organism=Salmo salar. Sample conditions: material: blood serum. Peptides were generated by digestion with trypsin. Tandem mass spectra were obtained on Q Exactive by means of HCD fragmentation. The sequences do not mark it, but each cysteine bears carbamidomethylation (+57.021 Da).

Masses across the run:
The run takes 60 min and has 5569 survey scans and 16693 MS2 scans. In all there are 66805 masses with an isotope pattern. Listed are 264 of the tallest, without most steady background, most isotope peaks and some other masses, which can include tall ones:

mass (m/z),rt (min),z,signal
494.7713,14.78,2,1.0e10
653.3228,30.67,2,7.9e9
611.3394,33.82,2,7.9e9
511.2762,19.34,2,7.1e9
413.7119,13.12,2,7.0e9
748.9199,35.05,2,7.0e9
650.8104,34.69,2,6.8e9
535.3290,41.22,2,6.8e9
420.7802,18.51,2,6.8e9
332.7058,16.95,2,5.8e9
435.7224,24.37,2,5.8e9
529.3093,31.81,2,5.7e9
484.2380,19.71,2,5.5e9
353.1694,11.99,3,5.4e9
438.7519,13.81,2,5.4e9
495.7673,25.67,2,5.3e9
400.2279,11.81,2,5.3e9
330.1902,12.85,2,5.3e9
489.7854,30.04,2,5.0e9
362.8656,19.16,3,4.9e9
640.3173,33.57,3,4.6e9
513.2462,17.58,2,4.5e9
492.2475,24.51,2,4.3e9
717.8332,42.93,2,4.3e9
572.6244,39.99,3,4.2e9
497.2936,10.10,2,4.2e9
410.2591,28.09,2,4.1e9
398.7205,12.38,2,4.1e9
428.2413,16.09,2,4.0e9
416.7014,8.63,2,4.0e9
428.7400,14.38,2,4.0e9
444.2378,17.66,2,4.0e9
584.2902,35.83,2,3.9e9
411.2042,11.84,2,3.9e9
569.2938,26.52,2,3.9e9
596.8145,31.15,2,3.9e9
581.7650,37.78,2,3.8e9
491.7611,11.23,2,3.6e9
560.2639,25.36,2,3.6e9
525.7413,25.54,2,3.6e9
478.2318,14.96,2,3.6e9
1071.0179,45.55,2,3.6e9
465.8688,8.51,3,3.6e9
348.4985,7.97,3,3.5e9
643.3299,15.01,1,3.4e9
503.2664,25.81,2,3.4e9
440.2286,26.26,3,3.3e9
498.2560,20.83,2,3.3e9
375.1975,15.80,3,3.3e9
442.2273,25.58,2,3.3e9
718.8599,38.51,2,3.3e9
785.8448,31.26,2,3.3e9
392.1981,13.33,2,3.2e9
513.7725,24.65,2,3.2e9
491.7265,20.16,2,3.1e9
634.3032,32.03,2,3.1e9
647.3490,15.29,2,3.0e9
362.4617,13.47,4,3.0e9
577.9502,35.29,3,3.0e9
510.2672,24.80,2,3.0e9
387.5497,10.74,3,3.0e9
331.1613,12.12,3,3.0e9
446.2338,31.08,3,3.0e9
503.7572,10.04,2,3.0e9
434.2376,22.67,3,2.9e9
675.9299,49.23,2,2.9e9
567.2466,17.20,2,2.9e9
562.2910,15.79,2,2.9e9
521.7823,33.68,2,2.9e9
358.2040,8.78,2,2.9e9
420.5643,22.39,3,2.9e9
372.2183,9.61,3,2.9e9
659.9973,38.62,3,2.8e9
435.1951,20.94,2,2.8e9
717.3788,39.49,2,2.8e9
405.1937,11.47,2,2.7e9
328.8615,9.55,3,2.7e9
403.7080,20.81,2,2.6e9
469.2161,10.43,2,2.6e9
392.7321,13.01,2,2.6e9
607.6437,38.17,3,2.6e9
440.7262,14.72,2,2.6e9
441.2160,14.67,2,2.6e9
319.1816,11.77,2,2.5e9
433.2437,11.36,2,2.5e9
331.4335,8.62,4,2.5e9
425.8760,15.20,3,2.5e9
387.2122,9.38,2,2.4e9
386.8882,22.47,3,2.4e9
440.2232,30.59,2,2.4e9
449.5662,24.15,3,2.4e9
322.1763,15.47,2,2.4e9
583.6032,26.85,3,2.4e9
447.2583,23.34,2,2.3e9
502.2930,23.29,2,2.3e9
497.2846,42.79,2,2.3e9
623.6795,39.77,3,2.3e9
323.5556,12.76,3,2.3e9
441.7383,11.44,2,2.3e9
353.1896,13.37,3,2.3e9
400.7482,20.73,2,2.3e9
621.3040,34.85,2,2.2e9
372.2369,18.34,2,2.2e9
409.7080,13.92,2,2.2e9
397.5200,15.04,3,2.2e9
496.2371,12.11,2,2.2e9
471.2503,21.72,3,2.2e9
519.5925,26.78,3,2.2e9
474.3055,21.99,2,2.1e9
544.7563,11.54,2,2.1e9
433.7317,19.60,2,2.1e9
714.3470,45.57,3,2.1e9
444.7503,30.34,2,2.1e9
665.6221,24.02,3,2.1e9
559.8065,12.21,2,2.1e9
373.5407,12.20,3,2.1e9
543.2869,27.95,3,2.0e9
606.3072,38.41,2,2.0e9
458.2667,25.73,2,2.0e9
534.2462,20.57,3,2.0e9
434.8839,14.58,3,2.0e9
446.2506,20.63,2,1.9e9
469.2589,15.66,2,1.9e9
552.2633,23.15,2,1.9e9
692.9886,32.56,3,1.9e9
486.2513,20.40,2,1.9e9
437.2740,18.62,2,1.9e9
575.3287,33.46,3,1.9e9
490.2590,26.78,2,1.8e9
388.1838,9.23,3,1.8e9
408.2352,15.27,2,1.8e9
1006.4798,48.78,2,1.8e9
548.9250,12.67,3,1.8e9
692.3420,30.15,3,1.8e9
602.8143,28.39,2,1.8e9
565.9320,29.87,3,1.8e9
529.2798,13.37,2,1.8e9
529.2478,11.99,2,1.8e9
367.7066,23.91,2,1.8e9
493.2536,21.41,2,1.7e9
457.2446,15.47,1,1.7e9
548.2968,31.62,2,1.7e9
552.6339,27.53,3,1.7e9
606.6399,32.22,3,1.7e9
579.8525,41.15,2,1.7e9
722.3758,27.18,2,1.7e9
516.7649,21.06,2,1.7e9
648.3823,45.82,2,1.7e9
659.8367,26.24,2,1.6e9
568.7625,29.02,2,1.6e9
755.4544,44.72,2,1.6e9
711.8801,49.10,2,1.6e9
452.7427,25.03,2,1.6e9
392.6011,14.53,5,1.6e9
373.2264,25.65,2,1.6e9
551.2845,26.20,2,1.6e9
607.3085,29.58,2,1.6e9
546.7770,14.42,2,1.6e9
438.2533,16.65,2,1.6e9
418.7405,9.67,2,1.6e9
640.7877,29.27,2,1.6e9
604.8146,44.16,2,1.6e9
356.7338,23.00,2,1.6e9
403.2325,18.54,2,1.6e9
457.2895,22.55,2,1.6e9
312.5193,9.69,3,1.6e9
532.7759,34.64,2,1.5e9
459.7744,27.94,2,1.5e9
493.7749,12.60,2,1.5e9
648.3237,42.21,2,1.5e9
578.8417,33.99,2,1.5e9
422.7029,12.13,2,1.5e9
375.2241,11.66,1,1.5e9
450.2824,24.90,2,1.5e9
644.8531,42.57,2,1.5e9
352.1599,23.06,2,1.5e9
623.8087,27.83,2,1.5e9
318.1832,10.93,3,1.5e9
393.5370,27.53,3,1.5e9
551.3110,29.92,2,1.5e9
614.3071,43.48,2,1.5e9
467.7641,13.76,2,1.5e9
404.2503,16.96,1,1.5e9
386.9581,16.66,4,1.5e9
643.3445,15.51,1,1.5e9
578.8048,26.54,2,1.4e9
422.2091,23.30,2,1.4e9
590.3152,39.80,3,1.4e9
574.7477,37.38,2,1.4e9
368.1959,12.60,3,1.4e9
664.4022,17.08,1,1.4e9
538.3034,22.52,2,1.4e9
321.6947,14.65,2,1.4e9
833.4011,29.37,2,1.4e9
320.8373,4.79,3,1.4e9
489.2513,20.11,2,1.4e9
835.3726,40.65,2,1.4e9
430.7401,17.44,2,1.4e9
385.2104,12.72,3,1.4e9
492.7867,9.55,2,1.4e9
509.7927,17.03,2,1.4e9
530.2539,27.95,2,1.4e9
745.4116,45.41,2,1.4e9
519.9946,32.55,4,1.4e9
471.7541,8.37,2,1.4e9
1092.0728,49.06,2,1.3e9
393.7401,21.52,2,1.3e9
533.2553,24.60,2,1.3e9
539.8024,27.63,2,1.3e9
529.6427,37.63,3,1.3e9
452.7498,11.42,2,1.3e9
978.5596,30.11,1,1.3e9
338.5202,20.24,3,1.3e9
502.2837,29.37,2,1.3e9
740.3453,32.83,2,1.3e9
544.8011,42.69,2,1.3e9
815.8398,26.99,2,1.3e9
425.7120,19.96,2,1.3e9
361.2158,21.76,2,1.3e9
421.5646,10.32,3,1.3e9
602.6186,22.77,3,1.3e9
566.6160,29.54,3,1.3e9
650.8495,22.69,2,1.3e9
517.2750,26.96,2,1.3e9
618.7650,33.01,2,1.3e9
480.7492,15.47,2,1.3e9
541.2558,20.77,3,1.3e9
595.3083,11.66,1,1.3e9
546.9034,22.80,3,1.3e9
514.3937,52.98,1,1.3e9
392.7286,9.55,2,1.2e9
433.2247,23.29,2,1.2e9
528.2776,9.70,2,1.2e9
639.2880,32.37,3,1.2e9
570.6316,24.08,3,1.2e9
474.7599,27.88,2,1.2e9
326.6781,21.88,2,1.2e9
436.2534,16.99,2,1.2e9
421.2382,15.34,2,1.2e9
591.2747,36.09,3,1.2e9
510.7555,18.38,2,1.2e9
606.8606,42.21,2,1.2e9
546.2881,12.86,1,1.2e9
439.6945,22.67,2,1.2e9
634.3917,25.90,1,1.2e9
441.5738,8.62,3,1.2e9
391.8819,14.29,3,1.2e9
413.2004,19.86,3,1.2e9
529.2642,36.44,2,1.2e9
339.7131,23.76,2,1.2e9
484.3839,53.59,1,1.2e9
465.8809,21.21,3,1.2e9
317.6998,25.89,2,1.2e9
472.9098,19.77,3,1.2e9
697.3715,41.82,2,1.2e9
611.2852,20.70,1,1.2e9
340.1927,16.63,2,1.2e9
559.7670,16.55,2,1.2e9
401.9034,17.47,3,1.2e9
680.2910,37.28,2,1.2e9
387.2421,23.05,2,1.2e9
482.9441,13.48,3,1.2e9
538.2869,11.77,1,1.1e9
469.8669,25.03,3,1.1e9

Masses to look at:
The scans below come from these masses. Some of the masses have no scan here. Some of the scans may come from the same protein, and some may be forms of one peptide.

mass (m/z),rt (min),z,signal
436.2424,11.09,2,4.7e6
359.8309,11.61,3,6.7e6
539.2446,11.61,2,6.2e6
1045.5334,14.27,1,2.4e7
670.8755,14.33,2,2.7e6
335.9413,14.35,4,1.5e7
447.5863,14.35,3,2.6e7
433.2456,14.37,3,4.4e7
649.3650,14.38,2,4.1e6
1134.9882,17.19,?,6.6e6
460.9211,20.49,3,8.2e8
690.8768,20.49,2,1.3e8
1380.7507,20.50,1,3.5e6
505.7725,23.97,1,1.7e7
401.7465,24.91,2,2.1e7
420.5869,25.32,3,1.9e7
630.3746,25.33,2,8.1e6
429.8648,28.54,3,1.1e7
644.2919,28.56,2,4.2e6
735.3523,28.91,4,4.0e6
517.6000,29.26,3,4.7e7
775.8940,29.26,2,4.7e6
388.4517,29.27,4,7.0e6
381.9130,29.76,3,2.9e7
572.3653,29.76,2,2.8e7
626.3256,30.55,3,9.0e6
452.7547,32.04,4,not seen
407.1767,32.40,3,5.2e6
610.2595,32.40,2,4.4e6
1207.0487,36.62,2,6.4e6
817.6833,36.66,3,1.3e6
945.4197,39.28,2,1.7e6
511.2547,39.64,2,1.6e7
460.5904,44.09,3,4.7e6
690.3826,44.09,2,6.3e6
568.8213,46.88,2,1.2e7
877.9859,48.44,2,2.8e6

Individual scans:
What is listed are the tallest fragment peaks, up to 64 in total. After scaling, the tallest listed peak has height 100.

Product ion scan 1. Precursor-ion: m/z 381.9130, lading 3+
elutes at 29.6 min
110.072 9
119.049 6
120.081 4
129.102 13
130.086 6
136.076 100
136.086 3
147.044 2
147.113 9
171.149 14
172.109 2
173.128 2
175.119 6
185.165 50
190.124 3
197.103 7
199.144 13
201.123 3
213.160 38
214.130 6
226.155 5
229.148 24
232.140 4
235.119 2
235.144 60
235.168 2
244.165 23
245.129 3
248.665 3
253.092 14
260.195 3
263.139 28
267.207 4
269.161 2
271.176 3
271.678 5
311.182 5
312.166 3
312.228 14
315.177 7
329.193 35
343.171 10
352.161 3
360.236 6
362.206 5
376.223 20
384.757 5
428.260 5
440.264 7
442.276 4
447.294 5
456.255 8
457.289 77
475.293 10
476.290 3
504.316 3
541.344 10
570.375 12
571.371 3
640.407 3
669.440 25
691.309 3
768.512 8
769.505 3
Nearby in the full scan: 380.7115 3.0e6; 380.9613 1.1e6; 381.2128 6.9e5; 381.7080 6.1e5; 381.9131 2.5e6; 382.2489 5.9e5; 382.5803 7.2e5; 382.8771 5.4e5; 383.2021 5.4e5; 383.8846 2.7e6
Peptide: YVIVVIPGRK [99%]
Explained peaks: y1-H2O 129.10 | y1-NH3 130.09 | imm(Y) 136.08 | y1 147.11 | VV-CO internal 171.15 | y3-NH3^2 172.11 | VI-CO internal 185.17 | VV internal 199.14 | VI internal 213.16 | GR internal 214.13 | y4^2 229.15 | a2 235.14 | b2-H2O 245.13 | b2 263.14 | PGR internal 311.18 | VIV internal 312.23 | y3 360.24 | b3 376.22 | y7^2 384.76 | y4-NH3 440.26 | a4 447.29 | y4 457.29 | b4 475.29 | y5 570.38 | y6 669.44 | y7 768.51

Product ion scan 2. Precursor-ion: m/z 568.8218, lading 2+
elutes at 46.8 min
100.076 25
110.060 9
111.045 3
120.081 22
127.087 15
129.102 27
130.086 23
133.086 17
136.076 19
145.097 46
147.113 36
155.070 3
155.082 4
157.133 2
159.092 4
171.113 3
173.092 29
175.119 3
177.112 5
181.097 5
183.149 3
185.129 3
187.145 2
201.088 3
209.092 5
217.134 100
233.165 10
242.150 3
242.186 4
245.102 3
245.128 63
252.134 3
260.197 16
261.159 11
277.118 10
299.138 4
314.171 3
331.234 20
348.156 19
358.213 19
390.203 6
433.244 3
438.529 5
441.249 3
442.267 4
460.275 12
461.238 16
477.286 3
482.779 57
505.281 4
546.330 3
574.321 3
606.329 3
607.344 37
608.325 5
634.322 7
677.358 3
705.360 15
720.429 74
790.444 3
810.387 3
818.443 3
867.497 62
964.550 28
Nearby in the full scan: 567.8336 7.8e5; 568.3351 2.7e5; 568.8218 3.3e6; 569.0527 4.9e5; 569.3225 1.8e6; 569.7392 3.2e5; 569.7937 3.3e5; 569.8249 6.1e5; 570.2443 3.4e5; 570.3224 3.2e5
Peptide: ATPFLFEALK [99%]
Explained peaks: imm(F) 120.08 | y1-H2O 129.10 | y1-NH3 130.09 | a2 145.10 | y1 147.11 | b2-H2O 155.08 | AL-CO internal 157.13 | b2 173.09 | AL internal 185.13 | EA internal 201.09 | PF-CO internal 217.13 | FL-CO internal 233.17 | a3 242.15 | y2-H2O 242.19 | PF internal 245.13 | b3-H2O 252.13 | y2 260.20 | FL internal 261.16 | FE internal 277.12 | EAL internal 314.17 | y3 331.23 | FEA internal 348.16 | PFL internal 358.21 | LFE internal 390.20 | y4-H2O 442.27 | y4 460.28 | LFEA internal 461.24 | y8^2 482.78 | PFLF internal 505.28 | y5 607.34 | PFLFE internal 634.32 | PFLFEA internal 705.36 | y6 720.43 | y7 867.50 | y8 964.55

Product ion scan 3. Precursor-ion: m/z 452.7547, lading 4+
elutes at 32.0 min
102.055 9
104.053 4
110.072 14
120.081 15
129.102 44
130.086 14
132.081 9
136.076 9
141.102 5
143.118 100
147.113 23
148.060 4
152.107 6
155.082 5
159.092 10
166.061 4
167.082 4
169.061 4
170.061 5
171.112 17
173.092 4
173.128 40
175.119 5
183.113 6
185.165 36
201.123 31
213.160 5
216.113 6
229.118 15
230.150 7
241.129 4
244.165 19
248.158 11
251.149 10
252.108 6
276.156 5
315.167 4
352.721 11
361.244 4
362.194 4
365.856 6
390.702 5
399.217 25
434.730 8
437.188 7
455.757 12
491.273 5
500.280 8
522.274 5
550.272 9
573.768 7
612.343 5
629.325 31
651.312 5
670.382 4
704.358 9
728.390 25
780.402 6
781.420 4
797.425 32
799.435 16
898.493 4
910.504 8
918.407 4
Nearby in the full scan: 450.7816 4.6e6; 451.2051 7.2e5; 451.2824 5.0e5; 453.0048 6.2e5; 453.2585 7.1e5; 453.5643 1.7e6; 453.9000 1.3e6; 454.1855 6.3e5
Peptide: GLTRLEEVIGQNHITK [99%]
Explained peaks: imm(E) 102.06 | imm(H) 110.07 | y1-H2O 129.10 | y1-NH3 130.09 | a2 143.12 | y1 147.11 | b2 171.11 | VI-CO internal 185.17 | EV-CO internal 201.12 | VI internal 213.16 | EV internal 229.12 | y2-H2O 230.15 | a3 244.17 | y2 248.16 | HI internal 251.15 | NH internal 252.11 | y3 361.24 | y6-NH3^2 362.19 | y7-NH3^2 390.70 | y7^2 399.22 | GQNH internal 437.19 | y8^2 455.76 | TRLE internal 500.28 | y5 612.34 | b6 670.38 | y7-NH3 780.40 | b7-H2O 781.42 | y7 797.43 | b7 799.44 | b8 898.49 | y8 910.50

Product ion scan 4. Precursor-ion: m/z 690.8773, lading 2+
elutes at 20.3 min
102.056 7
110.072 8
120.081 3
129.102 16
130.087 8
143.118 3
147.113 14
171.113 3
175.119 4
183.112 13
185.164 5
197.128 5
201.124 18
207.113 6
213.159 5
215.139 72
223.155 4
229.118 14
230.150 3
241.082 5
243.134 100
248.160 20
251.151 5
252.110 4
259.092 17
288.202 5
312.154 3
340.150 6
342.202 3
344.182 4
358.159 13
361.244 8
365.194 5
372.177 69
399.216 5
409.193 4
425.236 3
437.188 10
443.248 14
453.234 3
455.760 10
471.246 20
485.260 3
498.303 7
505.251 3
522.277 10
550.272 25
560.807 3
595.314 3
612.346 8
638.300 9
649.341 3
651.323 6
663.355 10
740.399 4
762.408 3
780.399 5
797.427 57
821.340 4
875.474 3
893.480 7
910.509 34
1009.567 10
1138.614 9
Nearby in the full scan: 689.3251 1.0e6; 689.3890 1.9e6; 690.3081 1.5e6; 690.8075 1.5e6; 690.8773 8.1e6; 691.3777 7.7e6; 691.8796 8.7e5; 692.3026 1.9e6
Against scan 3, the neutral mass is about 427.25 Da lighter. Recurring here: scan 3's y1, y2, y3, y5, y7, y7^2, y8 and y8^2. Shifted by that mass: that scan's b6 to 243.13 (b2 here), b7 to 372.18 (b3 here), b8 to 471.25 (b4 here).
Peptide: LEEVIGQNHITK [99%]
Explained peaks: imm(E) 102.06 | imm(H) 110.07 | y1-H2O 129.10 | y1-NH3 130.09 | IG-CO internal 143.12 | y1 147.11 | IG internal 171.11 | VI-CO internal 185.16 | EV-CO internal 201.12 | VI internal 213.16 | a2 215.14 | HI-CO internal 223.16 | EV internal 229.12 | y2-H2O 230.15 | EE-H2O internal 241.08 | b2 243.13 | y2 248.16 | HI internal 251.15 | NH internal 252.11 | EE internal 259.09 | EEV-H2O internal 340.15 | EVI internal 342.20 | a3 344.18 | EEV internal 358.16 | y3 361.24 | NHI internal 365.19 | b3 372.18 | y7^2 399.22 | GQNH internal 437.19 | a4 443.25 | b4-H2O 453.23 | y8^2 455.76 | b4 471.25 | y4 498.30 | y10-H2O^2 560.81 | y5-NH3 595.31 | y5 612.35 | y6 740.40 | y7-NH3 780.40 | y7 797.43 | y8-NH3 893.48 | y8 910.51 | y10 1138.61

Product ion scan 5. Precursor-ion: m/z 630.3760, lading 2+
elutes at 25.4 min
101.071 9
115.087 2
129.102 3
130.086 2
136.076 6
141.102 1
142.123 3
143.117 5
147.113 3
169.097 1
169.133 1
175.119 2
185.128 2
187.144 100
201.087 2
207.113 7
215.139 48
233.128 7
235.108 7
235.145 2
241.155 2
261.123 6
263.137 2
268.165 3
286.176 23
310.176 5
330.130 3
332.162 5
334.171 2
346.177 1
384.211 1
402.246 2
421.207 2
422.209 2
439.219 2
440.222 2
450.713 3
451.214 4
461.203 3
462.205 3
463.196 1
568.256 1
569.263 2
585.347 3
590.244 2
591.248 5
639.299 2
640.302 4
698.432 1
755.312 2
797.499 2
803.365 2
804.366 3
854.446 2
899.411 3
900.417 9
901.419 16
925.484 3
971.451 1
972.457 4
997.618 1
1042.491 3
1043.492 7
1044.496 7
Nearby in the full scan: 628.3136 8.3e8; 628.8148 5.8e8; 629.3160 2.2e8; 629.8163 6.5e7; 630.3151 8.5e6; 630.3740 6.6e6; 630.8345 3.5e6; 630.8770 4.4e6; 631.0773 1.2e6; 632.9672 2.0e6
Peptide: YVTVVLPGQKR [90%]
Explained peaks: imm(Q) 101.07 | imm(Y) 136.08 | y1 175.12 | a2 235.15 | b2 263.14 | b3-H2O 346.18 | y5 585.35 | y6 698.43 | y7 797.50 | y9 997.62

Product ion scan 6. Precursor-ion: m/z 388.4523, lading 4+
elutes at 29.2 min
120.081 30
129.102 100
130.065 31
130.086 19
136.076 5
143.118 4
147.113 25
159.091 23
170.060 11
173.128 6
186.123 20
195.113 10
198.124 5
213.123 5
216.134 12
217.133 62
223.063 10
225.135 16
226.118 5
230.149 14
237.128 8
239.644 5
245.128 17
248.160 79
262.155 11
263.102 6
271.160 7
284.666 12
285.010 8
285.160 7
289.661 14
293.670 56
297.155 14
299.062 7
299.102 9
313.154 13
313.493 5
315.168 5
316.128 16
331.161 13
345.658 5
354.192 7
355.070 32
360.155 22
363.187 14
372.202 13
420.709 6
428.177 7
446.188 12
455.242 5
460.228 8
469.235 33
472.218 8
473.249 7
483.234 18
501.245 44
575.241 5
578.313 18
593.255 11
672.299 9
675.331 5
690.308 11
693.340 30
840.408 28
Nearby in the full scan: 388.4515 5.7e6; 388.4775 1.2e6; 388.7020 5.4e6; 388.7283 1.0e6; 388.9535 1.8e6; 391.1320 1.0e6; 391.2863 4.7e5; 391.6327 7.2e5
Peptide: GKWEIPFDSKDTK [99%]
Explained peaks: imm(F) 120.08 | y1-H2O 129.10 | y1-NH3 130.09 | y1 147.11 | imm(W) 159.09 | b2 186.12 | SK-H2O internal 198.12 | SK internal 216.13 | PF-CO internal 217.13 | y2-H2O 230.15 | PF internal 245.13 | y2 248.16 | FD internal 263.10 | y5^2 289.66 | WE internal 316.13 | DSK internal 331.16 | b3-H2O 354.19 | PFD internal 360.16 | y3 363.19 | b3 372.20 | y7^2 420.71 | DSKD internal 446.19 | y8-H2O^2 460.23 | y8^2 469.24 | a4 473.25 | b4-H2O 483.23 | b4 501.25 | y5 578.31 | y6-H2O 675.33 | PFDSKD internal 690.31 | y6 693.34 | y7 840.41

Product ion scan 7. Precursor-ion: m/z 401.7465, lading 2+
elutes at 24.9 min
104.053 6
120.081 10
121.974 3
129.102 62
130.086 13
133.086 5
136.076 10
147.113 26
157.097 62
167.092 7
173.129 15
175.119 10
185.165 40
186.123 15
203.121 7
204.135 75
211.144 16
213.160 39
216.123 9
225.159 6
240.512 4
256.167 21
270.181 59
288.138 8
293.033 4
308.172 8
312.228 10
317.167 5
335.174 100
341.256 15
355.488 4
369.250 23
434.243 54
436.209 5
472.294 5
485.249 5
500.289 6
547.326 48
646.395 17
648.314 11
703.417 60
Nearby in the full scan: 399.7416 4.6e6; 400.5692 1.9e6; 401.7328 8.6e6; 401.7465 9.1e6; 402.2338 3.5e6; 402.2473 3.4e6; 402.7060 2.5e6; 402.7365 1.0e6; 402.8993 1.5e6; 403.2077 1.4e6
Peptide: VGVLVMGK [99%]
Explained peaks: imm(M) 104.05 | a2 129.10 | y1-NH3 130.09 | y1 147.11 | b2 157.10 | VL-CO internal 185.17 | y2-H2O 186.12 | y2 204.14 | VL internal 213.16 | b3 256.17 | GVL internal 270.18 | VMG internal 288.14 | VLV internal 312.23 | y3-H2O 317.17 | y3 335.17 | a4 341.26 | b4 369.25 | y4 434.24 | y5 547.33 | y6 646.40 | y7 703.42

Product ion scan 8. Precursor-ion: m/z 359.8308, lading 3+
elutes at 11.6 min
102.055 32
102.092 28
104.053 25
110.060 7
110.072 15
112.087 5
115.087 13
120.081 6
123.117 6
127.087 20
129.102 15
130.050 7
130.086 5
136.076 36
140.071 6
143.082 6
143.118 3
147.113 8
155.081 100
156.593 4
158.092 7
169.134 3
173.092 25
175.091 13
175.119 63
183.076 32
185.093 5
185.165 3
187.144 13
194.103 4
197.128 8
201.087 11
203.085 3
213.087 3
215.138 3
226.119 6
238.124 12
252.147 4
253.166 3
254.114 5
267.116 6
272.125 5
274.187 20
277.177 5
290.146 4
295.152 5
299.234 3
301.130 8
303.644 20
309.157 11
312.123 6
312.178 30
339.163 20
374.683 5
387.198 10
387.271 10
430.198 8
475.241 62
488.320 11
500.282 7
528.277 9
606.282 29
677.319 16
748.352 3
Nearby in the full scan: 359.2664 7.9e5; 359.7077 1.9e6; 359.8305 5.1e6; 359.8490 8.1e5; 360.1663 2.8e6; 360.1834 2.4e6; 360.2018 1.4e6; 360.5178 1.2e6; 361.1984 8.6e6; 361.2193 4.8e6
Peptide: EAEAAMYHR [99%]
Explained peaks: a1 102.06 | imm(M) 104.05 | imm(H) 110.07 | imm(R-NH3) 112.09 | AA-CO internal 115.09 | imm(Y) 136.08 | AA internal 143.08 | y2^2 156.59 | y1-NH3 158.09 | a2 173.09 | AM-CO internal 175.09 | y1 175.12 | b2-H2O 183.08 | b2 201.09 | AM internal 203.09 | y3^2 238.12 | AEA-H2O internal 254.11 | AEA internal 272.13 | y2-NH3 295.15 | YH internal 301.13 | y4^2 303.64 | b3-H2O 312.12 | y2 312.18 | y5^2 339.16 | y6^2 374.68 | y7-H2O^2 430.20 | y3 475.24 | y4 606.28 | y5 677.32 | y6 748.35

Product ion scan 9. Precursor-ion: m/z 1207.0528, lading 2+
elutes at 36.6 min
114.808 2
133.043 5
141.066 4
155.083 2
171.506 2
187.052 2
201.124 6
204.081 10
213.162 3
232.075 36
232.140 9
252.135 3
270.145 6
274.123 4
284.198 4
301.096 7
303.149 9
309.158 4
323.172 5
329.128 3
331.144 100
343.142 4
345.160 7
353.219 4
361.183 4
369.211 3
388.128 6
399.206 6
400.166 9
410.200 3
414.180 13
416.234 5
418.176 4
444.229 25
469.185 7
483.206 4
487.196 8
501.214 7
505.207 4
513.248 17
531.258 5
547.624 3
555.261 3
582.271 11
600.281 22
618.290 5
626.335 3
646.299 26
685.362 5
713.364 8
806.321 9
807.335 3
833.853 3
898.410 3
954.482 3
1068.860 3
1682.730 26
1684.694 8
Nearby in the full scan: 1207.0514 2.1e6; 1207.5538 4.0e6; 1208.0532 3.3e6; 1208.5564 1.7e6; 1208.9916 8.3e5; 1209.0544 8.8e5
Peptide: CAVISSIPAGTSSTFQCPGMEGR [90%]
Explained peaks: a1 133.04 | PG internal 155.08 | IS internal 201.12 | a2 204.08 | VI internal 213.16 | b2 232.08 | y2 232.14 | AVI internal 284.20 | a3 303.15 | b3 331.14 | y3 361.18 | SIPA internal 369.21 | a4 416.23 | b4 444.23 | b5-H2O 513.25 | b5 531.26 | b6-H2O 600.28 | b6 618.29 | y6 646.30 | b7-H2O 713.36 | y17^2 898.41 | y16 1682.73

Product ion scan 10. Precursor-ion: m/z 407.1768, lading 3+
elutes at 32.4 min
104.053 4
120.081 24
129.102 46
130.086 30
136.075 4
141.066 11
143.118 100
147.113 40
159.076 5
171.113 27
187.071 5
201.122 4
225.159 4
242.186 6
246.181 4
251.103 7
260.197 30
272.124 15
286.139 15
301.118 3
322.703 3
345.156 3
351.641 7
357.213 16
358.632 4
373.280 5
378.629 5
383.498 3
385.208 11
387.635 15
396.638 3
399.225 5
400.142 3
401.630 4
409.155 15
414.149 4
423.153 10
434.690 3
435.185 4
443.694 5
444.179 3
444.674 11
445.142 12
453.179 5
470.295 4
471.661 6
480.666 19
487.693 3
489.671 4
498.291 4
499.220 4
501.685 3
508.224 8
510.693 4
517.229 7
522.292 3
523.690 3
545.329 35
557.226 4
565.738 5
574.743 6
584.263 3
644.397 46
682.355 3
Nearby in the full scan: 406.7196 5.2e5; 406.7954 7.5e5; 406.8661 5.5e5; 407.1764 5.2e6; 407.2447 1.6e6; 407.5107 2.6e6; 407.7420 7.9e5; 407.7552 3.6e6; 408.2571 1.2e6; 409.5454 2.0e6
Peptide: ADFSGISEDLK with a calcium ion in place of two protons (+37.947 Da); the site is not settled [90%]
Explained peaks: imm(F) 120.08 | y1-H2O 129.10 | y1-NH3 130.09 | y1 147.11 | a2 159.08 | b2 187.07 | y2-H2O 242.19 | y2 260.20 | y9^3 345.16 | y3-H2O 357.21 | y10^3 383.50 | y8-H2O^2 434.69 | y8-NH3^2 435.19 | y8^2 443.69 | y9-H2O^2 508.22 | y9^2 517.23 | y10-H2O^2 565.74 | y10^2 574.74

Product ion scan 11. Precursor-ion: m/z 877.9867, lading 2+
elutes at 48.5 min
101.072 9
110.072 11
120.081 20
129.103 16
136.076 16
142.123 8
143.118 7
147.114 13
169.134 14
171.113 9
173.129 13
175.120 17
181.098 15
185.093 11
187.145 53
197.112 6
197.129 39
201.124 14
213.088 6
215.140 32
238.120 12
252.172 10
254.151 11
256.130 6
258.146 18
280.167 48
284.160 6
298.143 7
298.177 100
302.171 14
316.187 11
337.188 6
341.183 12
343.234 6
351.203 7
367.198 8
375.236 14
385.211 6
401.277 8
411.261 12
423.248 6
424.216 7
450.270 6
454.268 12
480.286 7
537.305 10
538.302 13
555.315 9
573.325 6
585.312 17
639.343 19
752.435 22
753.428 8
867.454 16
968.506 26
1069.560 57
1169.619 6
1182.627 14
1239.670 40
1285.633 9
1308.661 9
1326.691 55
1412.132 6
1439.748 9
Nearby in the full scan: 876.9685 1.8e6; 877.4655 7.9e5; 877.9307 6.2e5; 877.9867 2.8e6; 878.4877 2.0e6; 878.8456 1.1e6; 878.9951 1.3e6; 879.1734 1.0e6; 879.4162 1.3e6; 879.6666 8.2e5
Peptide: LTTISGLTTDITYSLR [90%]
Explained peaks: imm(Y) 136.08 | GL-CO internal 143.12 | GL internal 171.11 | IS-CO internal 173.13 | y1 175.12 | a2 187.15 | b2-H2O 197.13 | IS internal 201.12 | b2 215.14 | ISG internal 258.15 | TIS-H2O internal 284.16 | b3-H2O 298.18 | TIS internal 302.17 | b3 316.19 | y3 375.24 | b4-H2O 411.26 | y4 538.30 | b6-H2O 555.32 | b6 573.33 | y5 639.34 | y6 752.44 | y7 867.45 | y8 968.51 | y9 1069.56 | y10 1182.63 | y11 1239.67 | y12-H2O 1308.66 | y12 1326.69 | y13 1439.75

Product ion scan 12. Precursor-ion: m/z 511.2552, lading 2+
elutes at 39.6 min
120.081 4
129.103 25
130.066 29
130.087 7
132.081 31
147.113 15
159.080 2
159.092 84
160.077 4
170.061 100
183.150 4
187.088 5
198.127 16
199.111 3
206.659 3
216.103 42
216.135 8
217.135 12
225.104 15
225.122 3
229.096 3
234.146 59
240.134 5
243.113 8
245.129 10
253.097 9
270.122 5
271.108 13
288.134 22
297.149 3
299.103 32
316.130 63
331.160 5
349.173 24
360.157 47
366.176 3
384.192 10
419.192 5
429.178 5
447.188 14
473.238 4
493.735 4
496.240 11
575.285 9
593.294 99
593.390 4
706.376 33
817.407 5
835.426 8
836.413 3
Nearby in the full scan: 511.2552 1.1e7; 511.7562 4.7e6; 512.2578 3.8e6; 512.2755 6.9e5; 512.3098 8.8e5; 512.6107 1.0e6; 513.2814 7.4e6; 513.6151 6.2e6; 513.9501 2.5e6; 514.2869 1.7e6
Peptide: WEIPFDSK [99%]
Explained peaks: imm(F) 120.08 | y1-H2O 129.10 | y1-NH3 130.09 | y1 147.11 | imm(W) 159.09 | y2-H2O 216.14 | PF-CO internal 217.14 | y2 234.15 | PF internal 245.13 | a2 288.13 | y5^2 297.15 | b2 316.13 | y3-H2O 331.16 | y3 349.17 | PFD internal 360.16 | PFDS internal 447.19 | IPFD internal 473.24 | y4 496.24 | y5-H2O 575.29 | y5 593.29 | y6 706.38 | y7-H2O 817.41 | y7 835.43

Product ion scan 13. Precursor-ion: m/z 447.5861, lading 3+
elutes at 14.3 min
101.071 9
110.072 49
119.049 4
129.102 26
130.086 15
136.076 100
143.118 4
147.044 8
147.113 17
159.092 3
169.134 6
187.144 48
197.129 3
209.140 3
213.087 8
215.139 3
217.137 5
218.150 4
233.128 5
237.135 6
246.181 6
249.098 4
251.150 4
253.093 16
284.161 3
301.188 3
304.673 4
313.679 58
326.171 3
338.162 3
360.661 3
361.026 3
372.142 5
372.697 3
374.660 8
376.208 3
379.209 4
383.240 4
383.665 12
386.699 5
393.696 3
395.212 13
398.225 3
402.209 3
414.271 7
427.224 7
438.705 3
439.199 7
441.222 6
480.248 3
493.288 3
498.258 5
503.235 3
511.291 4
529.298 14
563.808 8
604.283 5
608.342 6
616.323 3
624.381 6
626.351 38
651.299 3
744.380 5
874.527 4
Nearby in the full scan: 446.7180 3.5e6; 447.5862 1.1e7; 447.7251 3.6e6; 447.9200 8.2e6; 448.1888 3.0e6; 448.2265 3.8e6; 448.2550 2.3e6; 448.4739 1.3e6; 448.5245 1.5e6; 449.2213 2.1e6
Peptide: TLHDHLLQHVK [99%]
Explained peaks: imm(Q) 101.07 | imm(H) 110.07 | y1-H2O 129.10 | y1-NH3 130.09 | y1 147.11 | a2 187.14 | b2-H2O 197.13 | b2 215.14 | y2 246.18 | y9^3 376.21 | LQH internal 379.21 | y3 383.24 | y4-H2O 493.29 | LHDH internal 503.24 | y9^2 563.81 | b5 604.28 | y5 624.38 | y7 874.53

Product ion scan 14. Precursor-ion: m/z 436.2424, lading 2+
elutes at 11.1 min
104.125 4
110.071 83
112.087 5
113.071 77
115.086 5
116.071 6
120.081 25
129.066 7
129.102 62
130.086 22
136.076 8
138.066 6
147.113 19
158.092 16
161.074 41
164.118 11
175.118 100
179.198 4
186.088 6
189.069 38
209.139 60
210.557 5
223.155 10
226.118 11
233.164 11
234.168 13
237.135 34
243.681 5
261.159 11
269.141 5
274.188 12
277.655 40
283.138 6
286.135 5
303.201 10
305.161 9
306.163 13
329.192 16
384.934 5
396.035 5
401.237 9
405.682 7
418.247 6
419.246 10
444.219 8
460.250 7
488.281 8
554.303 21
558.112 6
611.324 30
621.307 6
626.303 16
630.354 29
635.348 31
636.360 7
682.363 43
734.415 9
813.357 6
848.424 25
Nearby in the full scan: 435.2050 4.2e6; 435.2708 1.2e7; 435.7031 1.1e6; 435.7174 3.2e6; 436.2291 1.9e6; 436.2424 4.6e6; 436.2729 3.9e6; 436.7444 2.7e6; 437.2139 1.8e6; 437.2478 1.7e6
Peptide: HVFGQGVK [99%]
Explained peaks: imm(H) 110.07 | imm(F) 120.08 | y1-H2O 129.10 | y1-NH3 130.09 | y1 147.11 | a2 209.14 | b2 237.14 | y3 303.20 | y5 488.28 | b6 626.30 | y6 635.35 | y7 734.42

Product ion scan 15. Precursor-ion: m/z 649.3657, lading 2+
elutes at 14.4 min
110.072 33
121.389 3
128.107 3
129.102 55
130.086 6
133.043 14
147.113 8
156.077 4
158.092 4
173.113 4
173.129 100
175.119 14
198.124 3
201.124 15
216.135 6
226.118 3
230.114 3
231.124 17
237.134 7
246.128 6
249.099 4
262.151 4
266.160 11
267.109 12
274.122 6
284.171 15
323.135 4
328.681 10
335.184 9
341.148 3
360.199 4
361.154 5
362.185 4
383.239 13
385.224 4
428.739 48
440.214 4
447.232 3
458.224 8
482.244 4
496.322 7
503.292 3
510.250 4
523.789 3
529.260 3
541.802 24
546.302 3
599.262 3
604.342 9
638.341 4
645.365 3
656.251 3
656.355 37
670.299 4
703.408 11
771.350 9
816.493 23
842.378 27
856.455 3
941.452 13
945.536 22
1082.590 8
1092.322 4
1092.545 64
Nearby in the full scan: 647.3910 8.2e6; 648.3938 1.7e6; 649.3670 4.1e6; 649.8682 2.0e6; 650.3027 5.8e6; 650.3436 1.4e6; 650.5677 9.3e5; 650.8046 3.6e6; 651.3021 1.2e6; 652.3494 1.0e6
Peptide: SKHELVTQLSR [98%]
Explained peaks: imm(H) 110.07 | y1-NH3 158.09 | y1 175.12 | b2-H2O 198.12 | b2 216.14 | y2 262.15 | b3-H2O 335.18 | y4 503.29 | y9^2 541.80 | y5 604.34 | y6 703.41 | y7 816.49 | y8 945.54 | y9 1082.59
Another precursor seems to contribute: DDKVATATCYR (2+, m/z 650.30): b4 458.22 | b5 529.26 | y4 599.26 | y5 670.30 | y6 771.35 | y7 842.38 | y8 941.45

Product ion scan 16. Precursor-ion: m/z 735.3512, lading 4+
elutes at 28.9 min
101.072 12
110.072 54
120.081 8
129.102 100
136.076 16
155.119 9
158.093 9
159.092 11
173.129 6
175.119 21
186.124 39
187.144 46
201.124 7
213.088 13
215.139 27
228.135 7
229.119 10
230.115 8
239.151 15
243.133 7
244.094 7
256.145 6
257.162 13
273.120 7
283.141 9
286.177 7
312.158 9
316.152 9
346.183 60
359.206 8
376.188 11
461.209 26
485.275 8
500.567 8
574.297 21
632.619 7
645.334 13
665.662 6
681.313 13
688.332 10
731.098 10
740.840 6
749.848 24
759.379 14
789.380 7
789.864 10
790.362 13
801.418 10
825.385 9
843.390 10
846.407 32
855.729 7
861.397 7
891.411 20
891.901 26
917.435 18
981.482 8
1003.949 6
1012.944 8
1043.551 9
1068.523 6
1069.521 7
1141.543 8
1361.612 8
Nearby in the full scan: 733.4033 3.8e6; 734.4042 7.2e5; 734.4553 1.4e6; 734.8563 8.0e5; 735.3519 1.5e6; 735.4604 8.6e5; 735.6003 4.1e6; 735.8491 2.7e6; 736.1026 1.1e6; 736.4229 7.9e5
Peptide: GKATQSDLIENPWHGYSHASNAIDGNR [99%]
Explained peaks: imm(Q) 101.07 | imm(H) 110.07 | imm(Y) 136.08 | y1-NH3 158.09 | imm(W) 159.09 | y1 175.12 | b2 186.12 | DL-CO internal 201.12 | IE-CO internal 215.14 | DL internal 229.12 | TQ internal 230.12 | b3-H2O 239.15 | IE internal 243.13 | EN internal 244.09 | b3 257.16 | ASN internal 273.12 | SDL internal 316.15 | y3 346.18 | y4 461.21 | y5 574.30 | y17^3 632.62 | y6 645.33 | y13^2 681.31 | b7 688.33 | p-NH3^4 731.10 | y14-H2O^2 740.84 | y14^2 749.85 | y7 759.38 | b14^2 789.38 | b8 801.42 | y8 846.41 | y16^2 891.41 | y9 917.44 | y18-H2O^2 1003.95 | y18^2 1012.94 | b10 1043.55 | y11 1141.54 | y13 1361.61

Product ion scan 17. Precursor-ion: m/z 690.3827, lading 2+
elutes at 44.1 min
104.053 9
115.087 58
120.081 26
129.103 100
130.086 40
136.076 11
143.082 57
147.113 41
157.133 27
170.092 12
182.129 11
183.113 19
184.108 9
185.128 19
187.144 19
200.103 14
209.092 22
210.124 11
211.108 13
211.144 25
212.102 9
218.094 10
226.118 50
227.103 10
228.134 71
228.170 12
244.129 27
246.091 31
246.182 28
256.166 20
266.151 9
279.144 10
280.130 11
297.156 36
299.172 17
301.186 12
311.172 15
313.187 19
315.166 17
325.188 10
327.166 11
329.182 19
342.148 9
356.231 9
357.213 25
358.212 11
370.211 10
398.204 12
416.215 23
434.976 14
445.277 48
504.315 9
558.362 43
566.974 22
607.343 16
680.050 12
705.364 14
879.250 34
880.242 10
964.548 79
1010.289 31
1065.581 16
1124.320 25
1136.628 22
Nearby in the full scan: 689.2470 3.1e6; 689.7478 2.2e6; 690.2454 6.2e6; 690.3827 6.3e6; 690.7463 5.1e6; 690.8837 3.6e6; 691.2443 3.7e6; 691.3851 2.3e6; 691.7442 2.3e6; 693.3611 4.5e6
Compared with scan 2, this peptide measures about 243.12 Da heavier. The peaks in common include that scan's y1, y5 and y8. Shifted by that mass: that scan's b2 to 416.22 (b4 here).
Peptide: DKATPFLFEALK [90%]
Explained peaks: imm(F) 120.08 | y1-H2O 129.10 | y1-NH3 130.09 | y1 147.11 | b2-H2O 226.12 | b2-NH3 227.10 | b2 244.13 | b3-H2O 297.16 | KAT internal 301.19 | b3 315.17 | PFL internal 358.21 | b4-H2O 398.20 | b4 416.22 | y5 607.34 | PFLFEA internal 705.36 | y8 964.55 | y10 1136.63

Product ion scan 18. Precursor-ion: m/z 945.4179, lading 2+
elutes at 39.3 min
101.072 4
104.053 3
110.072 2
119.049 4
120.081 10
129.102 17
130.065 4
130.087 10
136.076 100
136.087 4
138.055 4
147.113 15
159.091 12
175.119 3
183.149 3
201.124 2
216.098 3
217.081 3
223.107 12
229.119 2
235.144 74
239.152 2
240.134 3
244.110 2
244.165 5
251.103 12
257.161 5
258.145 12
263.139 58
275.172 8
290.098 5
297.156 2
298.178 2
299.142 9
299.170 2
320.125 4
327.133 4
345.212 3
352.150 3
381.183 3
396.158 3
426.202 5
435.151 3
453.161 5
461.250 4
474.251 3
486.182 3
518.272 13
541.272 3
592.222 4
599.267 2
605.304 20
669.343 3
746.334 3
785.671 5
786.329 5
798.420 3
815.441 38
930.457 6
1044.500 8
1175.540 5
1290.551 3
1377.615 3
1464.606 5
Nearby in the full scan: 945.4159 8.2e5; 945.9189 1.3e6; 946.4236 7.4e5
Peptide: VYYSSDMNDPLSGWQK [99%]
Explained peaks: imm(Q) 101.07 | imm(M) 104.05 | y1-H2O 129.10 | y1-NH3 130.09 | imm(Y) 136.08 | y1 147.11 | imm(W) 159.09 | LS internal 201.12 | YS-CO internal 223.11 | a2 235.14 | GW internal 244.11 | YS internal 251.10 | y2-H2O 257.16 | y2-NH3 258.15 | b2 263.14 | y2 275.17 | SSD internal 290.10 | PLS internal 298.18 | YY internal 327.13 | b3 426.20 | YSSD internal 453.16 | y3 461.25 | y4 518.27 | PLSGW internal 541.27 | y5 605.30 | y7-NH3 798.42 | y7 815.44 | y9 1044.50 | y10 1175.54 | y12 1377.62

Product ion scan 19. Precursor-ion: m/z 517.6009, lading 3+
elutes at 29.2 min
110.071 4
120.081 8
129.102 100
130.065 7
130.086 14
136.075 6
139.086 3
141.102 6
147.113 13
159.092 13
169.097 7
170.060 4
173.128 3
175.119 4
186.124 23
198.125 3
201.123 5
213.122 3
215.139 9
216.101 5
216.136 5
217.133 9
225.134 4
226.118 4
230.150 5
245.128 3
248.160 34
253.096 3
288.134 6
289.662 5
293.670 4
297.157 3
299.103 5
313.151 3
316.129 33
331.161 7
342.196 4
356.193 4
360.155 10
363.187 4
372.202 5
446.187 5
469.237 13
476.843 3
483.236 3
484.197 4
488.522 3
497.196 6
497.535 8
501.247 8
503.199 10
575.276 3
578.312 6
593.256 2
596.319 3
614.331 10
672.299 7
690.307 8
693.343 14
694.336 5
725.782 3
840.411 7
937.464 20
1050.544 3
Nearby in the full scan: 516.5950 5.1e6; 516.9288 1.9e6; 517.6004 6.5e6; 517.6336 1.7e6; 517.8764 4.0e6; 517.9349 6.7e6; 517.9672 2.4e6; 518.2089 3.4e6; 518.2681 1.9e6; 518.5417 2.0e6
Same neutral mass as scan 6, in a different charge state and at about the same time. The peaks in common include that scan's y1, y2, y3, y5, y5^2, y6, y7 and y8^2.
Peptide: GKWEIPFDSKDTK [99%]
Explained peaks: imm(F) 120.08 | y1-H2O 129.10 | y1-NH3 130.09 | y1 147.11 | imm(W) 159.09 | b2-NH3 169.10 | b2 186.12 | SK-H2O internal 198.13 | SK internal 216.14 | PF-CO internal 217.13 | y2-H2O 230.15 | PF internal 245.13 | y2 248.16 | WE-CO internal 288.13 | y5^2 289.66 | DSK-H2O internal 313.15 | WE internal 316.13 | DSK internal 331.16 | b6^2 356.19 | PFD internal 360.16 | y3 363.19 | b3 372.20 | DSKD internal 446.19 | y8^2 469.24 | b4-H2O 483.24 | b4 501.25 | y5 578.31 | b5-H2O 596.32 | b5 614.33 | PFDSKD internal 690.31 | y6 693.34 | b12-NH3^2 694.34 | y7 840.41 | y8 937.46 | y9 1050.54

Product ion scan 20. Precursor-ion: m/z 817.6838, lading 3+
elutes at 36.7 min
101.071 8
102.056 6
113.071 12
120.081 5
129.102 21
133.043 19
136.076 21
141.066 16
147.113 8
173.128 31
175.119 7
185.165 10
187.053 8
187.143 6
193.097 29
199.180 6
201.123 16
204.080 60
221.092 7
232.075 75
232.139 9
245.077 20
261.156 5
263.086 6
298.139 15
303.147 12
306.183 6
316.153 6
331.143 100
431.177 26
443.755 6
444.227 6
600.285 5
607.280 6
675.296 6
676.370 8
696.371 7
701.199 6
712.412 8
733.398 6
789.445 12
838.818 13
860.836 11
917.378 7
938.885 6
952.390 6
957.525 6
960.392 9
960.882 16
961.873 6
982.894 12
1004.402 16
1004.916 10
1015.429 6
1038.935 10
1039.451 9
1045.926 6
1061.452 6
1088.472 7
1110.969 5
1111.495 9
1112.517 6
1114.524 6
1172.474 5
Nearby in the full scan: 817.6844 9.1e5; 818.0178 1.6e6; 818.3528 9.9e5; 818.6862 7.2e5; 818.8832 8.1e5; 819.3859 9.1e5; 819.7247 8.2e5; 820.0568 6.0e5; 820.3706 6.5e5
Peptide: CAVISSIPAGTSSTFQCPGMEGR + a calcium ion in place of two protons (+37.947 Da) (site open) [40%]
Explained peaks: imm(Q) 101.07 | imm(F) 120.08 | a1 133.04 | IS-CO internal 173.13 | y1 175.12 | IS internal 201.12 | a2 204.08 | b2 232.08 | y2 232.14 | a3 303.15 | b3 331.14 | b4 444.23 | b6-H2O 600.29 | y16^2 860.84 | y17^2 917.38 | y18-NH3^2 952.39 | y18^2 960.88 | y19^2 1004.40

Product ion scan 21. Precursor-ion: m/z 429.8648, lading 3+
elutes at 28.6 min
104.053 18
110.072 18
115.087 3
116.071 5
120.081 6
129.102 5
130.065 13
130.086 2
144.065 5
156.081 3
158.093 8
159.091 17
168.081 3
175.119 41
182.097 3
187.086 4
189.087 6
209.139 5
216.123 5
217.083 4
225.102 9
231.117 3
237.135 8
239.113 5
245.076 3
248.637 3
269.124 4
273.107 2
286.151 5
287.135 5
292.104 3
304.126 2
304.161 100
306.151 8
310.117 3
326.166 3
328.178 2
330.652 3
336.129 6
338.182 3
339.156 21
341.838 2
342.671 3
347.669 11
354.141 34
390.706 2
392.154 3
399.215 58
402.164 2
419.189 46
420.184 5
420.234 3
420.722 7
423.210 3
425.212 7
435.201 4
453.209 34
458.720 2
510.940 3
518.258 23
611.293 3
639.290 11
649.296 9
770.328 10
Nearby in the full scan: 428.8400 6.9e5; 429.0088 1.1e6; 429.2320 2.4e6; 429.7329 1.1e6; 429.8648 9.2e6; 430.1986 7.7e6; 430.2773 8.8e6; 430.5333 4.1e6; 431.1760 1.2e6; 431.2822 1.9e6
Peptide: DTHVWMVDER [99%]
Explained peaks: imm(M) 104.05 | imm(H) 110.07 | y1-NH3 158.09 | imm(W) 159.09 | y1 175.12 | a2 189.09 | HV-CO internal 209.14 | b2 217.08 | MV internal 231.12 | HV internal 237.14 | TH internal 239.11 | DE internal 245.08 | y2-H2O 286.15 | y2-NH3 287.14 | y2 304.16 | b3-H2O 336.13 | THV internal 338.18 | b3 354.14 | y3-NH3 402.16 | y3 419.19 | HVW internal 423.21 | a4 425.21 | b7^2 435.20 | b4 453.21 | y7-H2O^2 458.72 | y4 518.26 | a5 611.29 | b5 639.29 | y5 649.30 | b6 770.33

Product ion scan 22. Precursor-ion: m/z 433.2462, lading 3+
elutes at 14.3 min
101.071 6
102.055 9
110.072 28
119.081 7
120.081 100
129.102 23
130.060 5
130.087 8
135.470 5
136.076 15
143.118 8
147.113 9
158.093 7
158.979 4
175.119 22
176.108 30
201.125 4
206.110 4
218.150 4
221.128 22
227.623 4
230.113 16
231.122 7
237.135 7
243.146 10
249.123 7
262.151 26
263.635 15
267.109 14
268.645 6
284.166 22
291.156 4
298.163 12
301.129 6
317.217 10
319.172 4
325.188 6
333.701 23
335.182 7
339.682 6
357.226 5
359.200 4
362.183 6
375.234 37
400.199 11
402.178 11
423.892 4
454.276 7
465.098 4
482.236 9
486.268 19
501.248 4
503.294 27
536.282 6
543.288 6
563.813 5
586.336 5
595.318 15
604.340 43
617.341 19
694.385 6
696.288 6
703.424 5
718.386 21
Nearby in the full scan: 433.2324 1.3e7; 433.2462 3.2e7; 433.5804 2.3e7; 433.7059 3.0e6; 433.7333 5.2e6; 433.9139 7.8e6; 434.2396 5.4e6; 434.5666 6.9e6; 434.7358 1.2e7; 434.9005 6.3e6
The same neutral mass as scan 15, at another charge and at about the same time. Shared peaks include scan 15's y1, y2, y4 and y5.
Peptide: SKHELVTQLSR [99%]
Explained peaks: imm(Q) 101.07 | imm(E) 102.06 | imm(H) 110.07 | y1-NH3 158.09 | y1 175.12 | y4-H2O^2 243.15 | y2 262.15 | b5^2 298.16 | b3-H2O 335.18 | y3-H2O 357.23 | y3 375.23 | b4 482.24 | y4-NH3 486.27 | y4 503.29 | y5-H2O 586.34 | b5 595.32 | y5 604.34 | b6 694.39

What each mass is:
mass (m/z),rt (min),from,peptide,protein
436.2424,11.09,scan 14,HVFGQGVK,COR1A
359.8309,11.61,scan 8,EAEAAMYHR,Pyruvate kinase (B5DGU1)
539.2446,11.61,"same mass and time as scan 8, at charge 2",EAEAAMYHR,Pyruvate kinase (B5DGU1)
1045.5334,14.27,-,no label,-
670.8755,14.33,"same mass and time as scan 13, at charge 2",TLHDHLLQHVK,GDH/6PGL endoplasmic bifunctional protein (A0A1S3P282)
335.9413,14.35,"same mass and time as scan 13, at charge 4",TLHDHLLQHVK,GDH/6PGL endoplasmic bifunctional protein (A0A1S3P282)
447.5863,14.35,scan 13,TLHDHLLQHVK,GDH/6PGL endoplasmic bifunctional protein (A0A1S3P282)
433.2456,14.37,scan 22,SKHELVTQLSR,GDH/6PGL endoplasmic bifunctional protein (A0A1S3P282)
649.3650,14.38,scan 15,SKHELVTQLSR,GDH/6PGL endoplasmic bifunctional protein (A0A1S3P282)
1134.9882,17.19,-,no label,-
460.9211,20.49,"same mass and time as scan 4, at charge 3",LEEVIGQNHITK,Thyroxine-binding globulin (A0A1S3NL72)
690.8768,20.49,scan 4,LEEVIGQNHITK,Thyroxine-binding globulin (A0A1S3NL72)
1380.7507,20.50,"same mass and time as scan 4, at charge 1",LEEVIGQNHITK,Thyroxine-binding globulin (A0A1S3NL72)
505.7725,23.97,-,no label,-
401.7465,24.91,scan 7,VGVLVMGK,GDH/6PGL endoplasmic bifunctional protein (A0A1S3P282)
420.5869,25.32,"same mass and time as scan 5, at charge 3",YVTVVLPGQKR,Uncharacterized protein isoform X1 (A0ABM3DIW4)
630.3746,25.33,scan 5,YVTVVLPGQKR,Uncharacterized protein isoform X1 (A0ABM3DIW4)
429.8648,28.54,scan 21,DTHVWMVDER,GDH/6PGL endoplasmic bifunctional protein (A0A1S3P282)
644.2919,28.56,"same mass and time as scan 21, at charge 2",DTHVWMVDER,GDH/6PGL endoplasmic bifunctional protein (A0A1S3P282)
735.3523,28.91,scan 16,GKATQSDLIENPWHGYSHASNAIDGNR,Uncharacterized protein isoform X1 (A0ABM3DIW4)
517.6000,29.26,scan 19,GKWEIPFDSKDTK,Thyroxine-binding globulin (A0A1S3NL72)
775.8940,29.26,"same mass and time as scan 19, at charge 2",GKWEIPFDSKDTK,Thyroxine-binding globulin (A0A1S3NL72)
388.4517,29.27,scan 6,GKWEIPFDSKDTK,Thyroxine-binding globulin (A0A1S3NL72)
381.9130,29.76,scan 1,YVIVVIPGRK,Uncharacterized protein isoform X1 (A0ABM3DIW4)
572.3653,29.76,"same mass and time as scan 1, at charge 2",YVIVVIPGRK,Uncharacterized protein isoform X1 (A0ABM3DIW4)
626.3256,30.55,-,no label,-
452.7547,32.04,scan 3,GLTRLEEVIGQNHITK,Thyroxine-binding globulin (A0A1S3NL72)
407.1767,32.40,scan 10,ADFSGISEDLK with a calcium ion in place of two protons (+37.947 Da) (unlocalised),Thyroxine-binding globulin (A0A1S3NL72)
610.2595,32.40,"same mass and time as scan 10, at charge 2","ADFSGISEDLK plus a calcium ion in place of two protons (+37.947 Da), site not determined",Thyroxine-binding globulin (A0A1S3NL72)
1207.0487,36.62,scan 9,CAVISSIPAGTSSTFQCPGMEGR,Uncharacterized protein isoform X1 (A0ABM3DIW4)
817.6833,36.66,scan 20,"CAVISSIPAGTSSTFQCPGMEGR plus a calcium ion in place of two protons (+37.947 Da), site not determined (only a guess)","Uncharacterized protein isoform X1 (A0ABM3DIW4), if the peptide is right"
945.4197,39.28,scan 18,VYYSSDMNDPLSGWQK,Receptor-type tyrosine-protein phosphatase F (A0ABM3CV27)
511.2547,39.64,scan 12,WEIPFDSK,Thyroxine-binding globulin (A0A1S3NL72)
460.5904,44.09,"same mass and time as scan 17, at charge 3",DKATPFLFEALK,GDH/6PGL endoplasmic bifunctional protein (A0A1S3P282)
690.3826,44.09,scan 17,DKATPFLFEALK,GDH/6PGL endoplasmic bifunctional protein (A0A1S3P282)
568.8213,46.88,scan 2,ATPFLFEALK,GDH/6PGL endoplasmic bifunctional protein (A0A1S3P282)
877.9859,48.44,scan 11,LTTISGLTTDITYSLR,Receptor-type tyrosine-protein phosphatase F (A0ABM3CV27)

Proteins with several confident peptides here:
- Scans 1, 5, 9 and 16: 4 peptides of Uncharacterized protein isoform X1 (LOC106581124, A0ABM3DIW4). These scans cover residues 36-62, 153-163 and 275-307 of its 330 residues. Scan 20 may belong here too.
- Scans 2, 7, 13, 15, 17, 21 and 22: 6 peptides of GDH/6PGL endoplasmic bifunctional protein (LOC106582765, A0A1S3P282). These scans cover residues 79-90, 617-626, 639-649 and 746-764 of its 795 residues.
- Scans 3, 4, 6, 10, 12 and 19: 5 peptides of Thyroxine-binding globulin (LOC106580072, A0A1S3NL72). These scans cover residues 235-247, 301-316 and 358-368 of its 438 residues.
- Scans 11 and 18: 2 peptides of Receptor-type tyrosine-protein phosphatase F (LOC106569653, A0ABM3CV27). These scans cover residues 459-474 and 482-497 of its 1920 residues.